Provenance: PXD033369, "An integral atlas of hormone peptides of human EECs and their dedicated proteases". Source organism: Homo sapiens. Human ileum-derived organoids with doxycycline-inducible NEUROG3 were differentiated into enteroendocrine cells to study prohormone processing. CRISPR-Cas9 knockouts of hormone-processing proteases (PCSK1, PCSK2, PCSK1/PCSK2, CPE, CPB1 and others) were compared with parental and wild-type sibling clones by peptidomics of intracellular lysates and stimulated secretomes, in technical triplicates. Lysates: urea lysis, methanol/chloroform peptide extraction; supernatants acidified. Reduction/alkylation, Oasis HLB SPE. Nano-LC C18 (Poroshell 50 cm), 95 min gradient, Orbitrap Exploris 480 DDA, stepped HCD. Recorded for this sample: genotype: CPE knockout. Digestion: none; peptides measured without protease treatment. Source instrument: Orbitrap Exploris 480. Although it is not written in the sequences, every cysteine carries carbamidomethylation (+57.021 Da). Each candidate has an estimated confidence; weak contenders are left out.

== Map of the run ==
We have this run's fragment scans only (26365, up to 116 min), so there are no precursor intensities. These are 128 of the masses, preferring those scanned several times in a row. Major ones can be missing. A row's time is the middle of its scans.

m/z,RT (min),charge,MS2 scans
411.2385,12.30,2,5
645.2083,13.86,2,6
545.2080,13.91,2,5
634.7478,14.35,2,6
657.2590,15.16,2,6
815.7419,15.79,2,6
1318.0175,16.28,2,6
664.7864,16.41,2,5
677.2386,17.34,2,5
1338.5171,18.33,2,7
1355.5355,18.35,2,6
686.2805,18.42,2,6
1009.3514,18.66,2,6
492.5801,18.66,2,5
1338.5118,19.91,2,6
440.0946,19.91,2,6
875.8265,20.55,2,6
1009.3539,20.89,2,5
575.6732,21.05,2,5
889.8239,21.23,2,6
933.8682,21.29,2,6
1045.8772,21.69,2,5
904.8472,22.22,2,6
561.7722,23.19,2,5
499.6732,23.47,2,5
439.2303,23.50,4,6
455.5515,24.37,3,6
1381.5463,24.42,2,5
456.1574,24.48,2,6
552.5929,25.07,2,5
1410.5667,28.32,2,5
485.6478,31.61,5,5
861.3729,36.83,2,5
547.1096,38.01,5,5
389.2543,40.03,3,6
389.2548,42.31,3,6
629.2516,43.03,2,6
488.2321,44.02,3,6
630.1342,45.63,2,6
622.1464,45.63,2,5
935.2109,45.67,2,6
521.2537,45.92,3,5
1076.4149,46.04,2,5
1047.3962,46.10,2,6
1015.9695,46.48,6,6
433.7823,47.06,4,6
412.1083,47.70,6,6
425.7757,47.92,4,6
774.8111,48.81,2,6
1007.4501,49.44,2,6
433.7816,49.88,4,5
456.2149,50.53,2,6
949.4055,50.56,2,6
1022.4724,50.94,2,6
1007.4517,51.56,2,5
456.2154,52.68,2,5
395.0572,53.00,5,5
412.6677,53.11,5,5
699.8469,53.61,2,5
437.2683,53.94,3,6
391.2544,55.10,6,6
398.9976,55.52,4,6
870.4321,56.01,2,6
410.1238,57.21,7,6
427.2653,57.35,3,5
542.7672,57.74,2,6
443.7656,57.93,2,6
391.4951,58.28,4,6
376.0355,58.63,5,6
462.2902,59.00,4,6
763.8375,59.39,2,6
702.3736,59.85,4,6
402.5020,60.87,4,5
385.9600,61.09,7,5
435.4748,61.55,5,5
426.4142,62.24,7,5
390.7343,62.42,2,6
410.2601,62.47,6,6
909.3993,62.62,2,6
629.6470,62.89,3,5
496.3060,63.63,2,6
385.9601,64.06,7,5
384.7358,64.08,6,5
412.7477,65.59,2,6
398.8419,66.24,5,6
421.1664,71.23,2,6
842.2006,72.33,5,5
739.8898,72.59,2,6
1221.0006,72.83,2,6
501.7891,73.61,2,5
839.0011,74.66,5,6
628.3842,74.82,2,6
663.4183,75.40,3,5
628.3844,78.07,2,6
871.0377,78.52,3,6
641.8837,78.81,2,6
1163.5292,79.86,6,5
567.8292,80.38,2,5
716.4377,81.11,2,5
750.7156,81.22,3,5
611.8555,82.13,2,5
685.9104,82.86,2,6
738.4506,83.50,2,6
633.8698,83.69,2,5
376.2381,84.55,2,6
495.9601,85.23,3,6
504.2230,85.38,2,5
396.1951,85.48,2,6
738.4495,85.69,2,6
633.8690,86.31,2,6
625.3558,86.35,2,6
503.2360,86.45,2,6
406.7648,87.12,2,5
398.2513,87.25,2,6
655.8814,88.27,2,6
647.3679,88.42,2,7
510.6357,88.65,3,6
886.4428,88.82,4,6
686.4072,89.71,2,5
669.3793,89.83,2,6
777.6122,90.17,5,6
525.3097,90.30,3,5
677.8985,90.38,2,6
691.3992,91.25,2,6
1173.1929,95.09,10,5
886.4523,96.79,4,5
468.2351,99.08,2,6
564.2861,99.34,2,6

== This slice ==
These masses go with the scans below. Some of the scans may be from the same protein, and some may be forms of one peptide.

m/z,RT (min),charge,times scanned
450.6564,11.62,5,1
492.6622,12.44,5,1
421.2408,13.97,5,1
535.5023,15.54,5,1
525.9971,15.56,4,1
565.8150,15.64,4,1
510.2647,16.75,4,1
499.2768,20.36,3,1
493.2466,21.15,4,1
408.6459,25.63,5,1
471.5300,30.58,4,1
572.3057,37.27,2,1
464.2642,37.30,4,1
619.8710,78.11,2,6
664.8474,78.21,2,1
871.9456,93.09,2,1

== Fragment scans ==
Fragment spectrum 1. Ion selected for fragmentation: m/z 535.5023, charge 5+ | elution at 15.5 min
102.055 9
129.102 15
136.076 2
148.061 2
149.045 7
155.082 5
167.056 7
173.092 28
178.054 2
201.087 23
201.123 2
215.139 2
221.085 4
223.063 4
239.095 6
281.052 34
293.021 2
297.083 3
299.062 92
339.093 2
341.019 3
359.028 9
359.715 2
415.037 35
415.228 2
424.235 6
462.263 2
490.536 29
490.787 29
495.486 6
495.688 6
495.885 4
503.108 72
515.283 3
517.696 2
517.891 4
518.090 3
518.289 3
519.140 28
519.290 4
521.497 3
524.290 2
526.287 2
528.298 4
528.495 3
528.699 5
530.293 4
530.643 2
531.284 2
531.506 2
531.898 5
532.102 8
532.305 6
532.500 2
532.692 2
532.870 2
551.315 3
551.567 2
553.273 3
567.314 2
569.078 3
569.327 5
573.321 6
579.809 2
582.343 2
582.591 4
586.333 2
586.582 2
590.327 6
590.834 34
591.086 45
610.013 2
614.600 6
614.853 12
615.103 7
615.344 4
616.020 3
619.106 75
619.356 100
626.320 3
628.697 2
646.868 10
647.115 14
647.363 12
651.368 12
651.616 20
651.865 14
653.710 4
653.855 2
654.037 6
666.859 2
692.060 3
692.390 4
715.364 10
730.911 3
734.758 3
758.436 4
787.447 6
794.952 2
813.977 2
Sequence: AELSAKDLKEKKEKVEEKASRKE (confidence 0.90)
Protein: Parathymosin (PTMS, P20962)
Ion assignments:
148.061	y1
519.290	y4
590.327	y5
359.715	y6++
424.235	y7++
666.859	y11++
730.911	y12++
794.952	y13++
573.321	y14+++
616.020	y15+++
653.710	y16+++
692.060	y17+++
734.758	y18+++
758.436	y19+++
787.447	y20+++
495.486	y21^5
201.087	b2
715.364	b7
415.228	y3-NH3
173.092	a2
531.898	precursor-H2O^5
532.102	precursor-NH3^5
102.055	immonium E
495.688	y21^5 iso1
495.885	y21^5 iso2
532.305	precursor-NH3^5 iso1
692.390	y17+++ iso1

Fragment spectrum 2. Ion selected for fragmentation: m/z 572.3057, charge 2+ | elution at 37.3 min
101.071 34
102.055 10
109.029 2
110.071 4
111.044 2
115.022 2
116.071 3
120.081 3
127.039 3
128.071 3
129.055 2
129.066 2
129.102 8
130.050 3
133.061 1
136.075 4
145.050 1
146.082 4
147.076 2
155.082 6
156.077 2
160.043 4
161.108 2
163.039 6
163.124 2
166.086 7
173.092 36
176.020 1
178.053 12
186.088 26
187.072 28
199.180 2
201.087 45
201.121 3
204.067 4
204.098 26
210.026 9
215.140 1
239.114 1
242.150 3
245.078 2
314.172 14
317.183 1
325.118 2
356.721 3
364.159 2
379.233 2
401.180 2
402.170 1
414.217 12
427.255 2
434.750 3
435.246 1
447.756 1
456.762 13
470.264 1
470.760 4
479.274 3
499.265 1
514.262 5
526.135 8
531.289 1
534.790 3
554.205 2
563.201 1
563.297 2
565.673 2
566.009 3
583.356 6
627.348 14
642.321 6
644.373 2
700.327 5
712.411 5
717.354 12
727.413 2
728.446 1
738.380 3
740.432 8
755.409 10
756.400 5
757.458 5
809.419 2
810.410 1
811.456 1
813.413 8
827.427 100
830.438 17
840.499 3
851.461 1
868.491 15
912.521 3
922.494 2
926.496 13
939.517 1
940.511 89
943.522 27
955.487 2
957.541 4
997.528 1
Sequence: AELIREDIQG (confidence 0.99)
Protein: Epidermal growth factor receptor kinase substrate 8-like protein 1 (EPS8L1, Q8TE68)
Ion assignments:
204.098	y2
317.183	y3
717.354	y6
830.438	y7
943.522	y8
201.087	b2
314.172	b3
427.255	b4
583.356	b5
827.427	b7
414.217	b7++
940.511	b8
470.760	b8++
534.790	b9++
186.088	y2-H2O
187.072	y2-NH3
700.327	y6-NH3
813.413	y7-NH3
926.496	y8-NH3
809.419	b7-H2O
922.494	b8-H2O
173.092	a2
912.521	a8
563.297	precursor-H2O++
242.150	internal IQ
245.078	internal ED
401.180	internal RED
514.262	internal IRED
101.071	immonium Q
102.055	immonium E

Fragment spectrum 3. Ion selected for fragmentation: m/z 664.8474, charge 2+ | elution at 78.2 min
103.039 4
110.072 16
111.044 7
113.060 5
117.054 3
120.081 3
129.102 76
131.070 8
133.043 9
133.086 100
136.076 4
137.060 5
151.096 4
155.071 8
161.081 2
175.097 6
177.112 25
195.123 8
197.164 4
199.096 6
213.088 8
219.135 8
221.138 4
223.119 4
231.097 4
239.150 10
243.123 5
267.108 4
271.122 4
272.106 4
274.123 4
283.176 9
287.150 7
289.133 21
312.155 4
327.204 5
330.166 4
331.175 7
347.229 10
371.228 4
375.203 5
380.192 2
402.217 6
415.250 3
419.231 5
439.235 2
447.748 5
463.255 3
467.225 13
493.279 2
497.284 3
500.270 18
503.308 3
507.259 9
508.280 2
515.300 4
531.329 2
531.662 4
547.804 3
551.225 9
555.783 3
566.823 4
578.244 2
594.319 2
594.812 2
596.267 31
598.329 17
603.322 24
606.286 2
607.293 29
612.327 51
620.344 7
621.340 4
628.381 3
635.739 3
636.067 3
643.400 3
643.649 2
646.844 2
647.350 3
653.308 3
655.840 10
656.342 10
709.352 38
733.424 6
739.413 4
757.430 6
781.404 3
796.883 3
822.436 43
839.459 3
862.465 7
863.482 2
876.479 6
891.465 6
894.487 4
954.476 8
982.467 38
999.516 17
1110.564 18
Sequence: [+42.0106]-STVHEILCKLS (confidence 0.99)
Protein: Annexin A2 (ANXA2, P07355) (or a close relative)
Ion assignments:
219.135	y2
347.229	y3
507.259	y4
620.344	y5
733.424	y6
862.465	y7
500.270	y8++
231.097	b2
330.166	b3
467.225	b4
596.267	b5
709.352	b6
822.436	b7
982.467	b8
1110.564	b9
555.783	b9++
612.327	b10++
603.322	y5-NH3
213.088	b2-H2O
312.155	b3-H2O
954.476	a8
655.840	precursor-H2O++
267.108	internal HE
274.123	internal LC
289.133	internal CK
380.192	internal HEI
402.217	internal LCK
493.279	internal HEIL
515.300	internal ILCK
110.072	immonium H
133.043	immonium C(cam)
656.342	precursor-H2O++ iso1

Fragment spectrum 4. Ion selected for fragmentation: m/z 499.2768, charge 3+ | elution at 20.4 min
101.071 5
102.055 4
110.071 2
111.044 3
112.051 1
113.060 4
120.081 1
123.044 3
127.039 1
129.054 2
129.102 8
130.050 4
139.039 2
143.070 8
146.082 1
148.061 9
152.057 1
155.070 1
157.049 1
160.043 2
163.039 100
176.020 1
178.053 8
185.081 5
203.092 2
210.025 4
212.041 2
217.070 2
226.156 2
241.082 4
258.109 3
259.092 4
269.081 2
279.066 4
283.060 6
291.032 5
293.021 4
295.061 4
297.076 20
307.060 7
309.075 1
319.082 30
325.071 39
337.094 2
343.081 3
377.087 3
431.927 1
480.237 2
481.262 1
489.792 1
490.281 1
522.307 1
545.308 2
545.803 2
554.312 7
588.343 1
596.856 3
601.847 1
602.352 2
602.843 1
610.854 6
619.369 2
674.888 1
Sequence: KPPAQKSIQEIQE (confidence 0.90)
Protein: Rho GDP-dissociation inhibitor 1 (ARHGDIA, P52565)
Ion assignments:
148.061	y1
226.156	b2
522.307	b5
489.792	b9++
554.312	b10++
610.854	b11++
674.888	b12++
130.050	y1-H2O
258.109	y2-H2O
259.092	y2-NH3
545.308	b10-H2O++
545.803	b10-NH3++
601.847	b11-H2O++
101.071	immonium Q
102.055	immonium E
602.352	b11-H2O++ iso1

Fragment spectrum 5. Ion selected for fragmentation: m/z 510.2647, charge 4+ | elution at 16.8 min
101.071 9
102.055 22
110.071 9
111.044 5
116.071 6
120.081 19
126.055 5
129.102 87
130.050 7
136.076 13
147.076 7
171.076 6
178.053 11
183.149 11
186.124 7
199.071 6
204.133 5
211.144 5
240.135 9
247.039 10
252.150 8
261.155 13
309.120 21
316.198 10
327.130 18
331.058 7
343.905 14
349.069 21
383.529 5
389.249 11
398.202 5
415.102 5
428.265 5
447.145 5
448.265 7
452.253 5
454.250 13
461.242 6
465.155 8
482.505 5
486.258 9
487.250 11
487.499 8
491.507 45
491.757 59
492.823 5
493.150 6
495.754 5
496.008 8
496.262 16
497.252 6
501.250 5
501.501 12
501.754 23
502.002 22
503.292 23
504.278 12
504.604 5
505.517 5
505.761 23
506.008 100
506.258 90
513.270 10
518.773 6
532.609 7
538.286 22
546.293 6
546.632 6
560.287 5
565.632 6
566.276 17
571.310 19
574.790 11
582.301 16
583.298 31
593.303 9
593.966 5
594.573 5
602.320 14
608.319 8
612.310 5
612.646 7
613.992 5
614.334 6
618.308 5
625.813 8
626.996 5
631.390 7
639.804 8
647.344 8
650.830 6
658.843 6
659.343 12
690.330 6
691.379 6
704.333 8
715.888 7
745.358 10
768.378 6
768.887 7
Sequence: [-17.0265]-QSQVRYKEEFEKNKGKG (confidence 0.99)
Protein: LIM and SH3 domain protein 1 (LASP1, Q14847)
Ion assignments:
204.133	y2
261.155	y3
389.249	y4
503.292	y5
252.150	y5++
631.390	y6
316.198	y6++
454.250	y8++
518.773	y9++
583.298	y10++
647.344	y11++
486.258	y12+++
538.286	y13+++
571.310	y14+++
613.992	y15+++
482.505	y16++++
199.071	b2
327.130	b3
582.301	b5
745.358	b6
501.754	b8++
566.276	b9++
639.804	b10++
704.333	b11++
768.378	b12++
593.303	b14+++
612.310	b15+++
186.124	y2-H2O
574.790	y10-NH3++
309.120	b3-H2O
171.076	a2
505.761	precursor-H2O++++
506.008	precursor-NH3++++
428.265	internal KNKG
448.265	internal RYK
101.071	immonium Q
102.055	immonium E
120.081	immonium F
136.076	immonium Y
506.258	precursor-NH3++++ iso1
612.646	b15+++ iso1

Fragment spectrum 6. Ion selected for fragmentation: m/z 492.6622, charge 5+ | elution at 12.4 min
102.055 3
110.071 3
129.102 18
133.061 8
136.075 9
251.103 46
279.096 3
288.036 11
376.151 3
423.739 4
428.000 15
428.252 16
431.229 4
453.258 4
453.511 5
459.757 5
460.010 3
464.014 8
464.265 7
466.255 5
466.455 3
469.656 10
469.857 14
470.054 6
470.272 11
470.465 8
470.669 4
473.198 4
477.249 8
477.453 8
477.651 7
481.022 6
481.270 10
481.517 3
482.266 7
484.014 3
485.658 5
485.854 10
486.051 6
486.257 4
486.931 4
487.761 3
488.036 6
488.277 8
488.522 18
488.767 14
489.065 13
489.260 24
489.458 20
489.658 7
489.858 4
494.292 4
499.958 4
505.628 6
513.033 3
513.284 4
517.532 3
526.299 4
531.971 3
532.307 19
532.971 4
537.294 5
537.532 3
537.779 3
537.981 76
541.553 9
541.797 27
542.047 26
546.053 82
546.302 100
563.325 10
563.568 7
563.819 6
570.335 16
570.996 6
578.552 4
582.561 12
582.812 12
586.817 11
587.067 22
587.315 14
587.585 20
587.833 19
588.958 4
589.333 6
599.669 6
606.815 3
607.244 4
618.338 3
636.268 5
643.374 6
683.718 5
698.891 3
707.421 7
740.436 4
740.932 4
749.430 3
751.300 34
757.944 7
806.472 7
Sequence: DYGRDSGPPTKKIRSSPREAKN (confidence 0.90)
Protein: Nuclear ubiquitous casein and cyclin-dependent kinase substrate 1 (NUCKS1, Q9H1E3)
Ion assignments:
133.061	y1
643.374	y11++
707.421	y12++
757.944	y13++
505.628	y13+++
806.472	y14++
537.981	y14+++
570.335	y15+++
589.333	y16+++
618.338	y17+++
469.656	y21^5
279.096	b2
607.244	b5
751.300	b7
376.151	b7++
473.198	b9++
698.891	y12-NH3++
749.430	y13-NH3++
251.103	a2
489.065	precursor-H2O^5
489.260	precursor-NH3^5
102.055	immonium E
136.075	immonium Y
469.857	y21^5 iso1
470.054	y21^5 iso2
489.458	precursor-NH3^5 iso1
489.658	precursor-NH3^5 iso2
489.858	precursor-NH3^5 iso3

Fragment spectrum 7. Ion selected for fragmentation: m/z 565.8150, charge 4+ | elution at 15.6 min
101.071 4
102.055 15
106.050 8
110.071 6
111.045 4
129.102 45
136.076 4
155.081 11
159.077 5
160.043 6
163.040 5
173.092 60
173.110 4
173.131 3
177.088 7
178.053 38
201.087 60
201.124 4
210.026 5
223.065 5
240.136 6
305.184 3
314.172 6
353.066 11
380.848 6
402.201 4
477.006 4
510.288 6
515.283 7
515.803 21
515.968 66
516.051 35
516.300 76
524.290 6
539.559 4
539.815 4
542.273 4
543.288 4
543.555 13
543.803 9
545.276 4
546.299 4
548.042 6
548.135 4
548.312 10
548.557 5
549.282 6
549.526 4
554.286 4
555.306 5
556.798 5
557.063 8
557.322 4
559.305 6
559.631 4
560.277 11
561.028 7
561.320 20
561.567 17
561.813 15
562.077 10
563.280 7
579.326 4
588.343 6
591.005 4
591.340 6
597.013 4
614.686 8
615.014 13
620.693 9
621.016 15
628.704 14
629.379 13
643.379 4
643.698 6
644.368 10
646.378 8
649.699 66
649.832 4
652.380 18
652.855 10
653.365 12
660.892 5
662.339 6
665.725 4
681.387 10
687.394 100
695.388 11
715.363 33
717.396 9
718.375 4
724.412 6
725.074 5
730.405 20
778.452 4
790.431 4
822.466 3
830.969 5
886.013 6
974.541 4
Relative to scan 1, this peptide measures about 413.24 Da lighter. Recurring here: that scan's b2 and b7. Moved by the same mass, divided by the ion's charge: scan 1's y4 to 106.050 (y1 here), y5 to 177.088 (y2 here), y12++ to 524.290 (y9++ here), y13++ to 588.343 (y10++ here), y16+++ to 515.968 (y13+++ here).
Sequence: AELSAKDLKEKKEKVEEKAS (confidence 0.99)
Protein: Parathymosin (PTMS, P20962)
Ion assignments:
106.050	y1
177.088	y2
305.184	y3
662.339	y6
790.431	y7
524.290	y9++
588.343	y10++
652.855	y11++
515.968	y13+++
830.969	y14++
597.013	y15+++
620.693	y16+++
649.699	y17+++
687.394	y18+++
730.405	y19+++
201.087	b2
314.172	b3
715.363	b7
695.388	b18+++
159.077	y2-H2O
515.283	y9-H2O++
579.326	y10-H2O++
886.013	y15-H2O++
173.092	a2
561.320	precursor-H2O++++
561.567	precursor-NH3++++
173.131	internal LS-CO
201.124	internal LS
402.201	internal SAKD
102.055	immonium E
516.300	y13+++ iso1
561.813	precursor-NH3++++ iso1

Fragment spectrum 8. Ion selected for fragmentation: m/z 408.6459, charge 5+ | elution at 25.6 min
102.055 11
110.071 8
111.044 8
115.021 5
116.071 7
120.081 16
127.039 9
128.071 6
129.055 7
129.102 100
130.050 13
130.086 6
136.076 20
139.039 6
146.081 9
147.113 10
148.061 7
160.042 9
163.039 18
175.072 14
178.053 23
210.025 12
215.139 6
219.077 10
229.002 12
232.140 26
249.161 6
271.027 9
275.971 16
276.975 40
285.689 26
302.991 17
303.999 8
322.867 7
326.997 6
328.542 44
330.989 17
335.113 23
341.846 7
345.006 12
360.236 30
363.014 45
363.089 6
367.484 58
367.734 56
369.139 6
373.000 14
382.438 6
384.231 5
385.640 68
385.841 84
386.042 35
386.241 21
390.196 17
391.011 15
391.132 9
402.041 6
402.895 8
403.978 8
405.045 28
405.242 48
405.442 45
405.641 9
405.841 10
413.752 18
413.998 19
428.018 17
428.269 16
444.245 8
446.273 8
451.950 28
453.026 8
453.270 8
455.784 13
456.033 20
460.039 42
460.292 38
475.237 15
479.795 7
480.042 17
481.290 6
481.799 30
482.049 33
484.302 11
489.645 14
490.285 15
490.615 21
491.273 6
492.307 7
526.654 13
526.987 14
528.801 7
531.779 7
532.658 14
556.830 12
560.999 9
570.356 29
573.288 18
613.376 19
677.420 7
Sequence: DSKIELKLEKREPLKGR (confidence 0.99)
Protein: Lamina-associated polypeptide 2, isoforms beta/gamma (TMPO, P42167)
Ion assignments:
232.140	y2
360.236	y3
285.689	y5++
492.307	y8++
328.542	y8+++
556.830	y9++
613.376	y10++
677.420	y11++
451.950	y11+++
489.645	y12+++
532.658	y13+++
570.356	y14+++
385.640	y16^5
444.245	b4
573.288	b5
528.801	b9++
490.615	b12+++
175.072	a2
405.045	precursor-H2O^5
405.242	precursor-NH3^5
102.055	immonium E
385.841	y16^5 iso1
386.042	y16^5 iso2
386.241	y16^5 iso3
405.442	precursor-NH3^5 iso1
405.641	precursor-NH3^5 iso2
405.841	precursor-NH3^5 iso3

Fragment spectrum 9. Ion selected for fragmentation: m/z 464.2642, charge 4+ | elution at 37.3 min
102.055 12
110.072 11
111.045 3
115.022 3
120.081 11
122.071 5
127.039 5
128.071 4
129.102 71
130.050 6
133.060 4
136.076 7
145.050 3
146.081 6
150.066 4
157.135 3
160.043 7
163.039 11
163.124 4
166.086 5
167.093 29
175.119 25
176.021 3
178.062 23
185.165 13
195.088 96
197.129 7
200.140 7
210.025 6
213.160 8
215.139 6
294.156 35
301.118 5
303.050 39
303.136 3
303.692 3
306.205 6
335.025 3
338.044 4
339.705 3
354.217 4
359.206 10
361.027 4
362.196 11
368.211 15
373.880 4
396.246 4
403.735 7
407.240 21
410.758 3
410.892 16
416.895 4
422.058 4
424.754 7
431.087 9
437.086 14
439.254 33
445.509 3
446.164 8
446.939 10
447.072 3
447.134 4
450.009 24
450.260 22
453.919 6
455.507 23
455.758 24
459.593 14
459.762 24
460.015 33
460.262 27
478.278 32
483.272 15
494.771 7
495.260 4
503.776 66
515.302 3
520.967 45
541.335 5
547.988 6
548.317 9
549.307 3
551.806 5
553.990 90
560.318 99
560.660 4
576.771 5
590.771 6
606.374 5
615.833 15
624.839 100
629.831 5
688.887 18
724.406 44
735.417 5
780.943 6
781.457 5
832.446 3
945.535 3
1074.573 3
Sequence: GHVLAKELEAFREAKR (confidence 0.99)
Protein: Insulin-like growth factor 2 (IGF2, P01344)
Ion assignments:
175.119	y1
403.735	y6++
439.254	y7++
503.776	y8++
560.318	y9++
373.880	y9+++
624.839	y10++
416.895	y10+++
688.887	y11++
459.593	y11+++
724.406	y12++
483.272	y12+++
780.943	y13++
520.967	y13+++
553.990	y14+++
450.009	y15++++
195.088	b2
294.156	b3
407.240	b4
478.278	b5
606.374	b6
303.692	b6++
735.417	b7
368.211	b7++
424.754	b8++
494.771	y8-H2O++
495.260	y8-NH3++
551.806	y9-NH3++
615.833	y10-H2O++
359.206	b7-H2O++
167.093	a2
459.762	precursor-H2O++++
185.165	internal VL-CO
200.140	internal AK
213.160	internal VL
102.055	immonium E
110.072	immonium H
120.081	immonium F
450.260	y15++++ iso1
460.015	precursor-H2O++++ iso1
460.262	precursor-H2O++++ iso2

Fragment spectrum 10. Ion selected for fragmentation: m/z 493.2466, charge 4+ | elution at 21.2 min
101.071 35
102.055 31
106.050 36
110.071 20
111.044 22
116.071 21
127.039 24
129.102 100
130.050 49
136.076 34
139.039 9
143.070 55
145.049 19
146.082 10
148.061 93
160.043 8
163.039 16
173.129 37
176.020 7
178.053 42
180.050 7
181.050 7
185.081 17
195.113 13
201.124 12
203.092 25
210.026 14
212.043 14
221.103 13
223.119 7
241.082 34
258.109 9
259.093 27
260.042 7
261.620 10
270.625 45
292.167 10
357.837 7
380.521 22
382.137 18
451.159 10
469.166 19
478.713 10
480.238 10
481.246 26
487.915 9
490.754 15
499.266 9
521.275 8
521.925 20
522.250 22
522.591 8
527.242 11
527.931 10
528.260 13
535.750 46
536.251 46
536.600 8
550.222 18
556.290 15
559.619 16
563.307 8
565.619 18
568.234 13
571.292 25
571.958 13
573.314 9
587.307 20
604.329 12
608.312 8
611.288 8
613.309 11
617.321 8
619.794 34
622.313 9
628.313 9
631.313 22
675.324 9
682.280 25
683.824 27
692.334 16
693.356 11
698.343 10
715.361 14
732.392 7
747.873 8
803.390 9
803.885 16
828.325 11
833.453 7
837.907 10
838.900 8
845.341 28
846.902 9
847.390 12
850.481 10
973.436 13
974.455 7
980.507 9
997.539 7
Sequence: DEHSVNYKPPAQKSIQE (confidence 0.99)
Protein: Rho GDP-dissociation inhibitor 1 (ARHGDIA, P52565)
Ion assignments:
148.061	y1
604.329	y5
732.392	y6
997.539	y9
499.266	y9++
563.307	y10++
382.137	b3
469.166	b4
568.234	b5
682.280	b6
845.341	b7
973.436	b8
535.750	b9++
619.794	b11++
683.824	b12++
747.873	b13++
527.931	b14+++
565.619	b15+++
608.312	b16+++
130.050	y1-H2O
258.109	y2-H2O
259.093	y2-NH3
587.307	y5-NH3
715.361	y6-NH3
980.507	y9-NH3
490.754	y9-NH3++
693.356	y12-NH3++
451.159	b4-H2O
550.222	b5-H2O
828.325	b7-NH3
478.713	b8-NH3++
527.242	b9-NH3++
611.288	b11-NH3++
101.071	immonium Q
102.055	immonium E
110.071	immonium H
136.076	immonium Y
536.251	b9++ iso1

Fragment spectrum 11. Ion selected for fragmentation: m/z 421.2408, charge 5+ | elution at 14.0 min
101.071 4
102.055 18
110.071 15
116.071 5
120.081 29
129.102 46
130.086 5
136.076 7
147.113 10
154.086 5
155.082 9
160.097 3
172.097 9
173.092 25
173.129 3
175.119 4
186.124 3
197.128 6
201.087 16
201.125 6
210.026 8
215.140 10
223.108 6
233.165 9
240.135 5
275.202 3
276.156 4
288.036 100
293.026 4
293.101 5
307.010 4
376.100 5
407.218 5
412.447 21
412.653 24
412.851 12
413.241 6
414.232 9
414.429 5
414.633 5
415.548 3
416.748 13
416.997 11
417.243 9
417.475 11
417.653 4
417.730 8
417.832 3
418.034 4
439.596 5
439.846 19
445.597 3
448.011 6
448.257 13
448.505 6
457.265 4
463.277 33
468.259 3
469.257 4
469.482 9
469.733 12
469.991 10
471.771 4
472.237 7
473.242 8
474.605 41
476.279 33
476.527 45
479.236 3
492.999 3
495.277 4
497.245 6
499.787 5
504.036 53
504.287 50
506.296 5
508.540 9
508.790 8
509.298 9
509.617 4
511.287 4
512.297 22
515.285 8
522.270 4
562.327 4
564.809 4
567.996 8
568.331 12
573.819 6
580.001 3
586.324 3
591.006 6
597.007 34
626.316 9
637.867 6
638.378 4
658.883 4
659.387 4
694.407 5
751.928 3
Compared with scan 7, the neutral mass is about 158.06 Da lighter. The peaks in common include scan 7's b2. Moved by the same mass, divided by the ion's charge: that scan's y11++ to 573.819 (y9++ here), y13+++ to 463.277 (y11+++ here), y14++ to 751.928 (y12++ here), y16+++ to 567.996 (y14+++ here), y17+++ to 597.007 (y15+++ here).
Sequence: AELSAKDLKEKKEKVEEK (confidence 0.99)
Protein: Parathymosin (PTMS, P20962)
Ion assignments:
147.113	y1
276.156	y2
509.298	y8++
573.819	y9++
637.867	y10++
694.407	y11++
463.277	y11+++
751.928	y12++
567.996	y14+++
597.007	y15+++
201.087	b2
472.237	b5
129.102	y1-H2O
130.086	y1-NH3
564.809	y9-H2O++
173.092	a2
417.832	precursor-NH3^5
102.055	immonium E
418.034	precursor-NH3^5 iso1
568.331	y14+++ iso1

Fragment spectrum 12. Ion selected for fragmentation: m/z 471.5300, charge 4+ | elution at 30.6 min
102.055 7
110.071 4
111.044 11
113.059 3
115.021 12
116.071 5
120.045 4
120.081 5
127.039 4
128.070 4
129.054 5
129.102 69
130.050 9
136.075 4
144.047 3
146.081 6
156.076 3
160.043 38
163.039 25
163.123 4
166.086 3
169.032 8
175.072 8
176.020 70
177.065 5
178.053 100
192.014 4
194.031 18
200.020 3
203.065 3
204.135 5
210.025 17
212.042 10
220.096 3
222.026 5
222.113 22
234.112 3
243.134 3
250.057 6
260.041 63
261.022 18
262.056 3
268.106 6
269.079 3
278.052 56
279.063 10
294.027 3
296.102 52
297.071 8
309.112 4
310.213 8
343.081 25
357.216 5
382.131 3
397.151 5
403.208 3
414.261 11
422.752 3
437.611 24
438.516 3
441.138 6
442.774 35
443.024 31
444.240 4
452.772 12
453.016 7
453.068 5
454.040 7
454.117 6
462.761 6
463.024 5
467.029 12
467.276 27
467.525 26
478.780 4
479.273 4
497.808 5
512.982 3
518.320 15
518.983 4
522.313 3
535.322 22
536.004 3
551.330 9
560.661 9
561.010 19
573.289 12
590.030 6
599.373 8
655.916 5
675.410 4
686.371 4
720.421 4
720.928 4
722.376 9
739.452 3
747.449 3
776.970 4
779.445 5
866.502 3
Compared with scan 8, the neutral mass is about 156.10 Da lighter. The peaks in common include that scan's b4 and b5. Shifted by that mass, divided by the ion's charge: that scan's y3 to 204.135 (y2 here), y8++ to 414.261 (y7++ here), y9++ to 478.780 (y8++ here), y10++ to 535.322 (y9++ here), y11++ to 599.373 (y10++ here).
Sequence: DSKIELKLEKREPLKG (confidence 0.99)
Protein: Lamina-associated polypeptide 2, isoforms beta/gamma (TMPO, P42167)
Ion assignments:
204.135	y2
414.261	y7++
478.780	y8++
535.322	y9++
357.216	y9+++
599.373	y10++
655.916	y11++
437.611	y11+++
720.421	y12++
776.970	y13++
518.320	y13+++
561.010	y14+++
590.030	y15+++
442.774	y15++++
203.065	b2
166.086	b3++
444.240	b4
573.289	b5
686.371	b6
560.661	b14+++
175.072	a2
467.029	precursor-H2O++++
467.276	precursor-NH3++++
102.055	immonium E
443.024	y15++++ iso1
467.525	precursor-NH3++++ iso1
720.928	y12++ iso1

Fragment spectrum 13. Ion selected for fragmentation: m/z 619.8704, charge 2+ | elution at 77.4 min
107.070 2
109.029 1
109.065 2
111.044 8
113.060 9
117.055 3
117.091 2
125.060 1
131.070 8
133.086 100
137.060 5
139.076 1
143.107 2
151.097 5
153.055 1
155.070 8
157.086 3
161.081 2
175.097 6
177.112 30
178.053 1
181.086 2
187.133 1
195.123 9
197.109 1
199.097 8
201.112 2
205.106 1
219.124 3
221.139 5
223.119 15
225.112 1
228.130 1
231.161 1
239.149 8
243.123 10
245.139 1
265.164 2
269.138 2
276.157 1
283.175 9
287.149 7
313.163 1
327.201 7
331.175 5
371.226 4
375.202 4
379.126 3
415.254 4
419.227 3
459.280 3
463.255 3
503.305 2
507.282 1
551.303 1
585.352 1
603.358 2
Sequence: no reliable match

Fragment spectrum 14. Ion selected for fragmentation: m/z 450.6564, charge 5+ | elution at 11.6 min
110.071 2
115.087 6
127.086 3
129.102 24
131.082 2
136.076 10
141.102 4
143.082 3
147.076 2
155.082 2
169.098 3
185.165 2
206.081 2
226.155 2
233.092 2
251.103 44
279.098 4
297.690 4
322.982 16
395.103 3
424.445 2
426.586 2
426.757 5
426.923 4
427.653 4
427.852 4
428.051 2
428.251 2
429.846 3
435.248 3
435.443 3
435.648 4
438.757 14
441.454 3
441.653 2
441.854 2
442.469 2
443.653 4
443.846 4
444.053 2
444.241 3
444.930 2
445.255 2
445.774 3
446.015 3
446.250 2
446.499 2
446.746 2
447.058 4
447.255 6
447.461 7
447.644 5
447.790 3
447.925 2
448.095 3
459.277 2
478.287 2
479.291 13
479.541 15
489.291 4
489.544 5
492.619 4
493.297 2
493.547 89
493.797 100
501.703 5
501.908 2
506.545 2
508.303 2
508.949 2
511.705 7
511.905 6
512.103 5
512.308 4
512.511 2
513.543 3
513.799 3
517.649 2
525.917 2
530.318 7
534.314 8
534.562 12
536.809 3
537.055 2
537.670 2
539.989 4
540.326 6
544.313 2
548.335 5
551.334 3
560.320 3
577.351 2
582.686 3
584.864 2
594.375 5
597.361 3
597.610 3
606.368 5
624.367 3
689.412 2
Sequence: DYGPAKGGKKKKDPNAPKRPP (confidence 0.90)
Protein: High mobility group protein B3 (HMGB3, O15347)
Ion assignments:
594.375	y5
297.690	y5++
438.757	y8++
560.320	y10++
624.367	y11++
459.277	y12+++
539.989	y15+++
582.686	y16+++
606.368	y17+++
427.653	y20^5
279.098	b2
577.351	y5-NH3
251.103	a2
447.058	precursor-H2O^5
447.255	precursor-NH3^5
136.076	immonium Y
427.852	y20^5 iso1
428.051	y20^5 iso2
428.251	y20^5 iso3
540.326	y15+++ iso1

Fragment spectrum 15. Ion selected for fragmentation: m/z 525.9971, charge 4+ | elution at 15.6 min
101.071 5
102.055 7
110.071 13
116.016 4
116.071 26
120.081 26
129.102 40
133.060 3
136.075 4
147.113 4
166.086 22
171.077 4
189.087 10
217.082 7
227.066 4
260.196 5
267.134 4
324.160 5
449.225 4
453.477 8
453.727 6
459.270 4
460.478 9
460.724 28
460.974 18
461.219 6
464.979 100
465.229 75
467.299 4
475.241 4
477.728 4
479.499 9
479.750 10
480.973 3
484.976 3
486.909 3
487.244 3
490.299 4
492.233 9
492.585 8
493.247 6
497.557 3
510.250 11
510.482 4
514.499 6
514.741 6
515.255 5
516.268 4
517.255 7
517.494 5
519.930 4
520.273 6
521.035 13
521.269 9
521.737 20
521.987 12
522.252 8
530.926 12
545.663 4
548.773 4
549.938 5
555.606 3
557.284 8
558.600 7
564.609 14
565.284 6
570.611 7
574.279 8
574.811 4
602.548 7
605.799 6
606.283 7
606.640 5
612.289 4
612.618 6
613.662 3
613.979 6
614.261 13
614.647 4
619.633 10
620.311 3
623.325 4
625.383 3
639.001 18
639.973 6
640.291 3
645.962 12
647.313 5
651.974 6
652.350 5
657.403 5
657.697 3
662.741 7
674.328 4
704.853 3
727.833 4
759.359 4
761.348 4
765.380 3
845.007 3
Sequence: EDPRQNRGGGCINHKDTF (confidence 0.90)
Protein: Calpain-5 (CAPN5, O15484)
Ion assignments:
166.086	y1
267.134	y2
510.250	y4
647.313	y5
324.160	y5++
761.348	y6
619.633	y16+++
464.979	y16++++
614.261	b11++
727.833	b13++
612.289	b16+++
645.962	b17+++
227.066	b2-H2O
102.055	a1
217.082	a2
521.737	precursor-NH3++++
101.071	immonium Q
110.071	immonium H
120.081	immonium F
465.229	y16++++ iso1
521.987	precursor-NH3++++ iso1

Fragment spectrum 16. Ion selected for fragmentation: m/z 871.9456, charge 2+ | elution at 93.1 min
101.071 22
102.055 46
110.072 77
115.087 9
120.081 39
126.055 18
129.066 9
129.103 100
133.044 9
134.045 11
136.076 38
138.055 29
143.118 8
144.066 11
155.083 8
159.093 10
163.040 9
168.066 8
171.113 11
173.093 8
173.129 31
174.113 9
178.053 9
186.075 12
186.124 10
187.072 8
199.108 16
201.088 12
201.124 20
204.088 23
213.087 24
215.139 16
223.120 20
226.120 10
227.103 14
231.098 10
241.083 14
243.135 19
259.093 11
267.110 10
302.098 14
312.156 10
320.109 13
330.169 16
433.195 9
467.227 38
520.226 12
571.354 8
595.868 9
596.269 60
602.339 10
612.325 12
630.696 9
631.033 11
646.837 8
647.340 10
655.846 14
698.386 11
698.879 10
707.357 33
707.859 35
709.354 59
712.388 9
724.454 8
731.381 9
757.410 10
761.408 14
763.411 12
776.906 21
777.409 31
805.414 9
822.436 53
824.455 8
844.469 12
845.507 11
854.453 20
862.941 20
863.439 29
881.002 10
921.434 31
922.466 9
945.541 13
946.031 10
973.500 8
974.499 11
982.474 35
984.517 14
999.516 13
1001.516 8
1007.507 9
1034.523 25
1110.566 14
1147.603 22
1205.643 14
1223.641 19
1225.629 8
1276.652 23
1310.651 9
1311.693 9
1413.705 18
Relative to scan 3, the neutral mass is about 414.20 Da heavier. The peaks in common include that scan's b3, b4, b5, b6, b7, b8, b9 and b10++. Shifted by that mass, divided by the ion's charge: scan 3's y3 to 761.408 (y7 here), y5 to 1034.523 (y9 here), y6 to 1147.603 (y10 here), y7 to 1276.652 (y11 here), y8++ to 707.357 (y12++ here).
Sequence: [+42.0106]-STVHEILCKLSLEGD (confidence 0.90)
Protein: Annexin A2 (ANXA2, P07355) (or a close relative)
Ion assignments:
134.045	y1
320.109	y3
433.195	y4
520.226	y5
761.408	y7
921.434	y8
1034.523	y9
1147.603	y10
1276.652	y11
1413.705	y12
707.357	y12++
231.098	b2
330.169	b3
467.227	b4
596.269	b5
709.354	b6
822.436	b7
982.474	b8
1110.566	b9
1223.641	b10
612.325	b10++
655.846	b11++
712.388	b12++
776.906	b13++
805.414	b14++
302.098	y3-H2O
213.087	b2-H2O
312.156	b3-H2O
1205.643	b10-H2O
646.837	b11-H2O++
647.340	b11-NH3++
102.055	a1
862.941	precursor-H2O++
173.129	internal TV-CO
187.072	internal EG
201.124	internal TV
215.139	internal EI-CO
243.135	internal EI
267.110	internal HE
110.072	immonium H
133.044	immonium C(cam)
707.859	y12++ iso1
777.409	b13++ iso1
863.439	precursor-H2O++ iso1

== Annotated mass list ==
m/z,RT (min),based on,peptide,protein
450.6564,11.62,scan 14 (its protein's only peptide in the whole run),DYGPAKGGKKKKDPNAPKRPP,HMGB3 (rests on one peptide)
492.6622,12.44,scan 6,DYGRDSGPPTKKIRSSPREAKN,NUCKS1
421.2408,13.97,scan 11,AELSAKDLKEKKEKVEEK,PTMS
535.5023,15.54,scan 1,AELSAKDLKEKKEKVEEKASRKE,PTMS
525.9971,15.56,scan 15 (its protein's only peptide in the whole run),EDPRQNRGGGCINHKDTF,CAPN5 (rests on one peptide)
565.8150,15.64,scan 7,AELSAKDLKEKKEKVEEKAS,PTMS
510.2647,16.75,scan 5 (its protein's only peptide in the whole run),[-17.0265]-QSQVRYKEEFEKNKGKG,LASP1 (rests on one peptide)
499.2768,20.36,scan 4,KPPAQKSIQEIQE,ARHGDIA
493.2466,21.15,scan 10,DEHSVNYKPPAQKSIQE,ARHGDIA
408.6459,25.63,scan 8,DSKIELKLEKREPLKGR,TMPO
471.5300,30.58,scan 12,DSKIELKLEKREPLKG,TMPO
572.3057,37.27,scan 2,AELIREDIQG,EPS8L1
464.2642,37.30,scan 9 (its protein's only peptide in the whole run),GHVLAKELEAFREAKR,IGF2 (rests on one peptide)
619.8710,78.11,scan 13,unknown,-
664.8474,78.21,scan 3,[+42.0106]-STVHEILCKLS,ANXA2 (or a close relative)
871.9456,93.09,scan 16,[+42.0106]-STVHEILCKLSLEGD,ANXA2 (or a close relative)

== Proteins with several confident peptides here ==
- Scans 1, 7 and 11: 3 peptides of Parathymosin (PTMS, P20962). These scans cover residues 10-32 of its 102 residues.
- Scans 3 and 16: 2 peptides of Annexin A2 (ANXA2, P07355). These scans cover residues 2-16 of its 339 residues. Each could also come from a close relative.
- Scans 4 and 10: 2 peptides of Rho GDP-dissociation inhibitor 1 (ARHGDIA, P52565). These scans cover residues 21-40 of its 204 residues.
- Scans 8 and 12: 2 peptides of Lamina-associated polypeptide 2, isoforms beta/gamma (TMPO, P42167). These scans cover residues 189-205 of its 454 residues.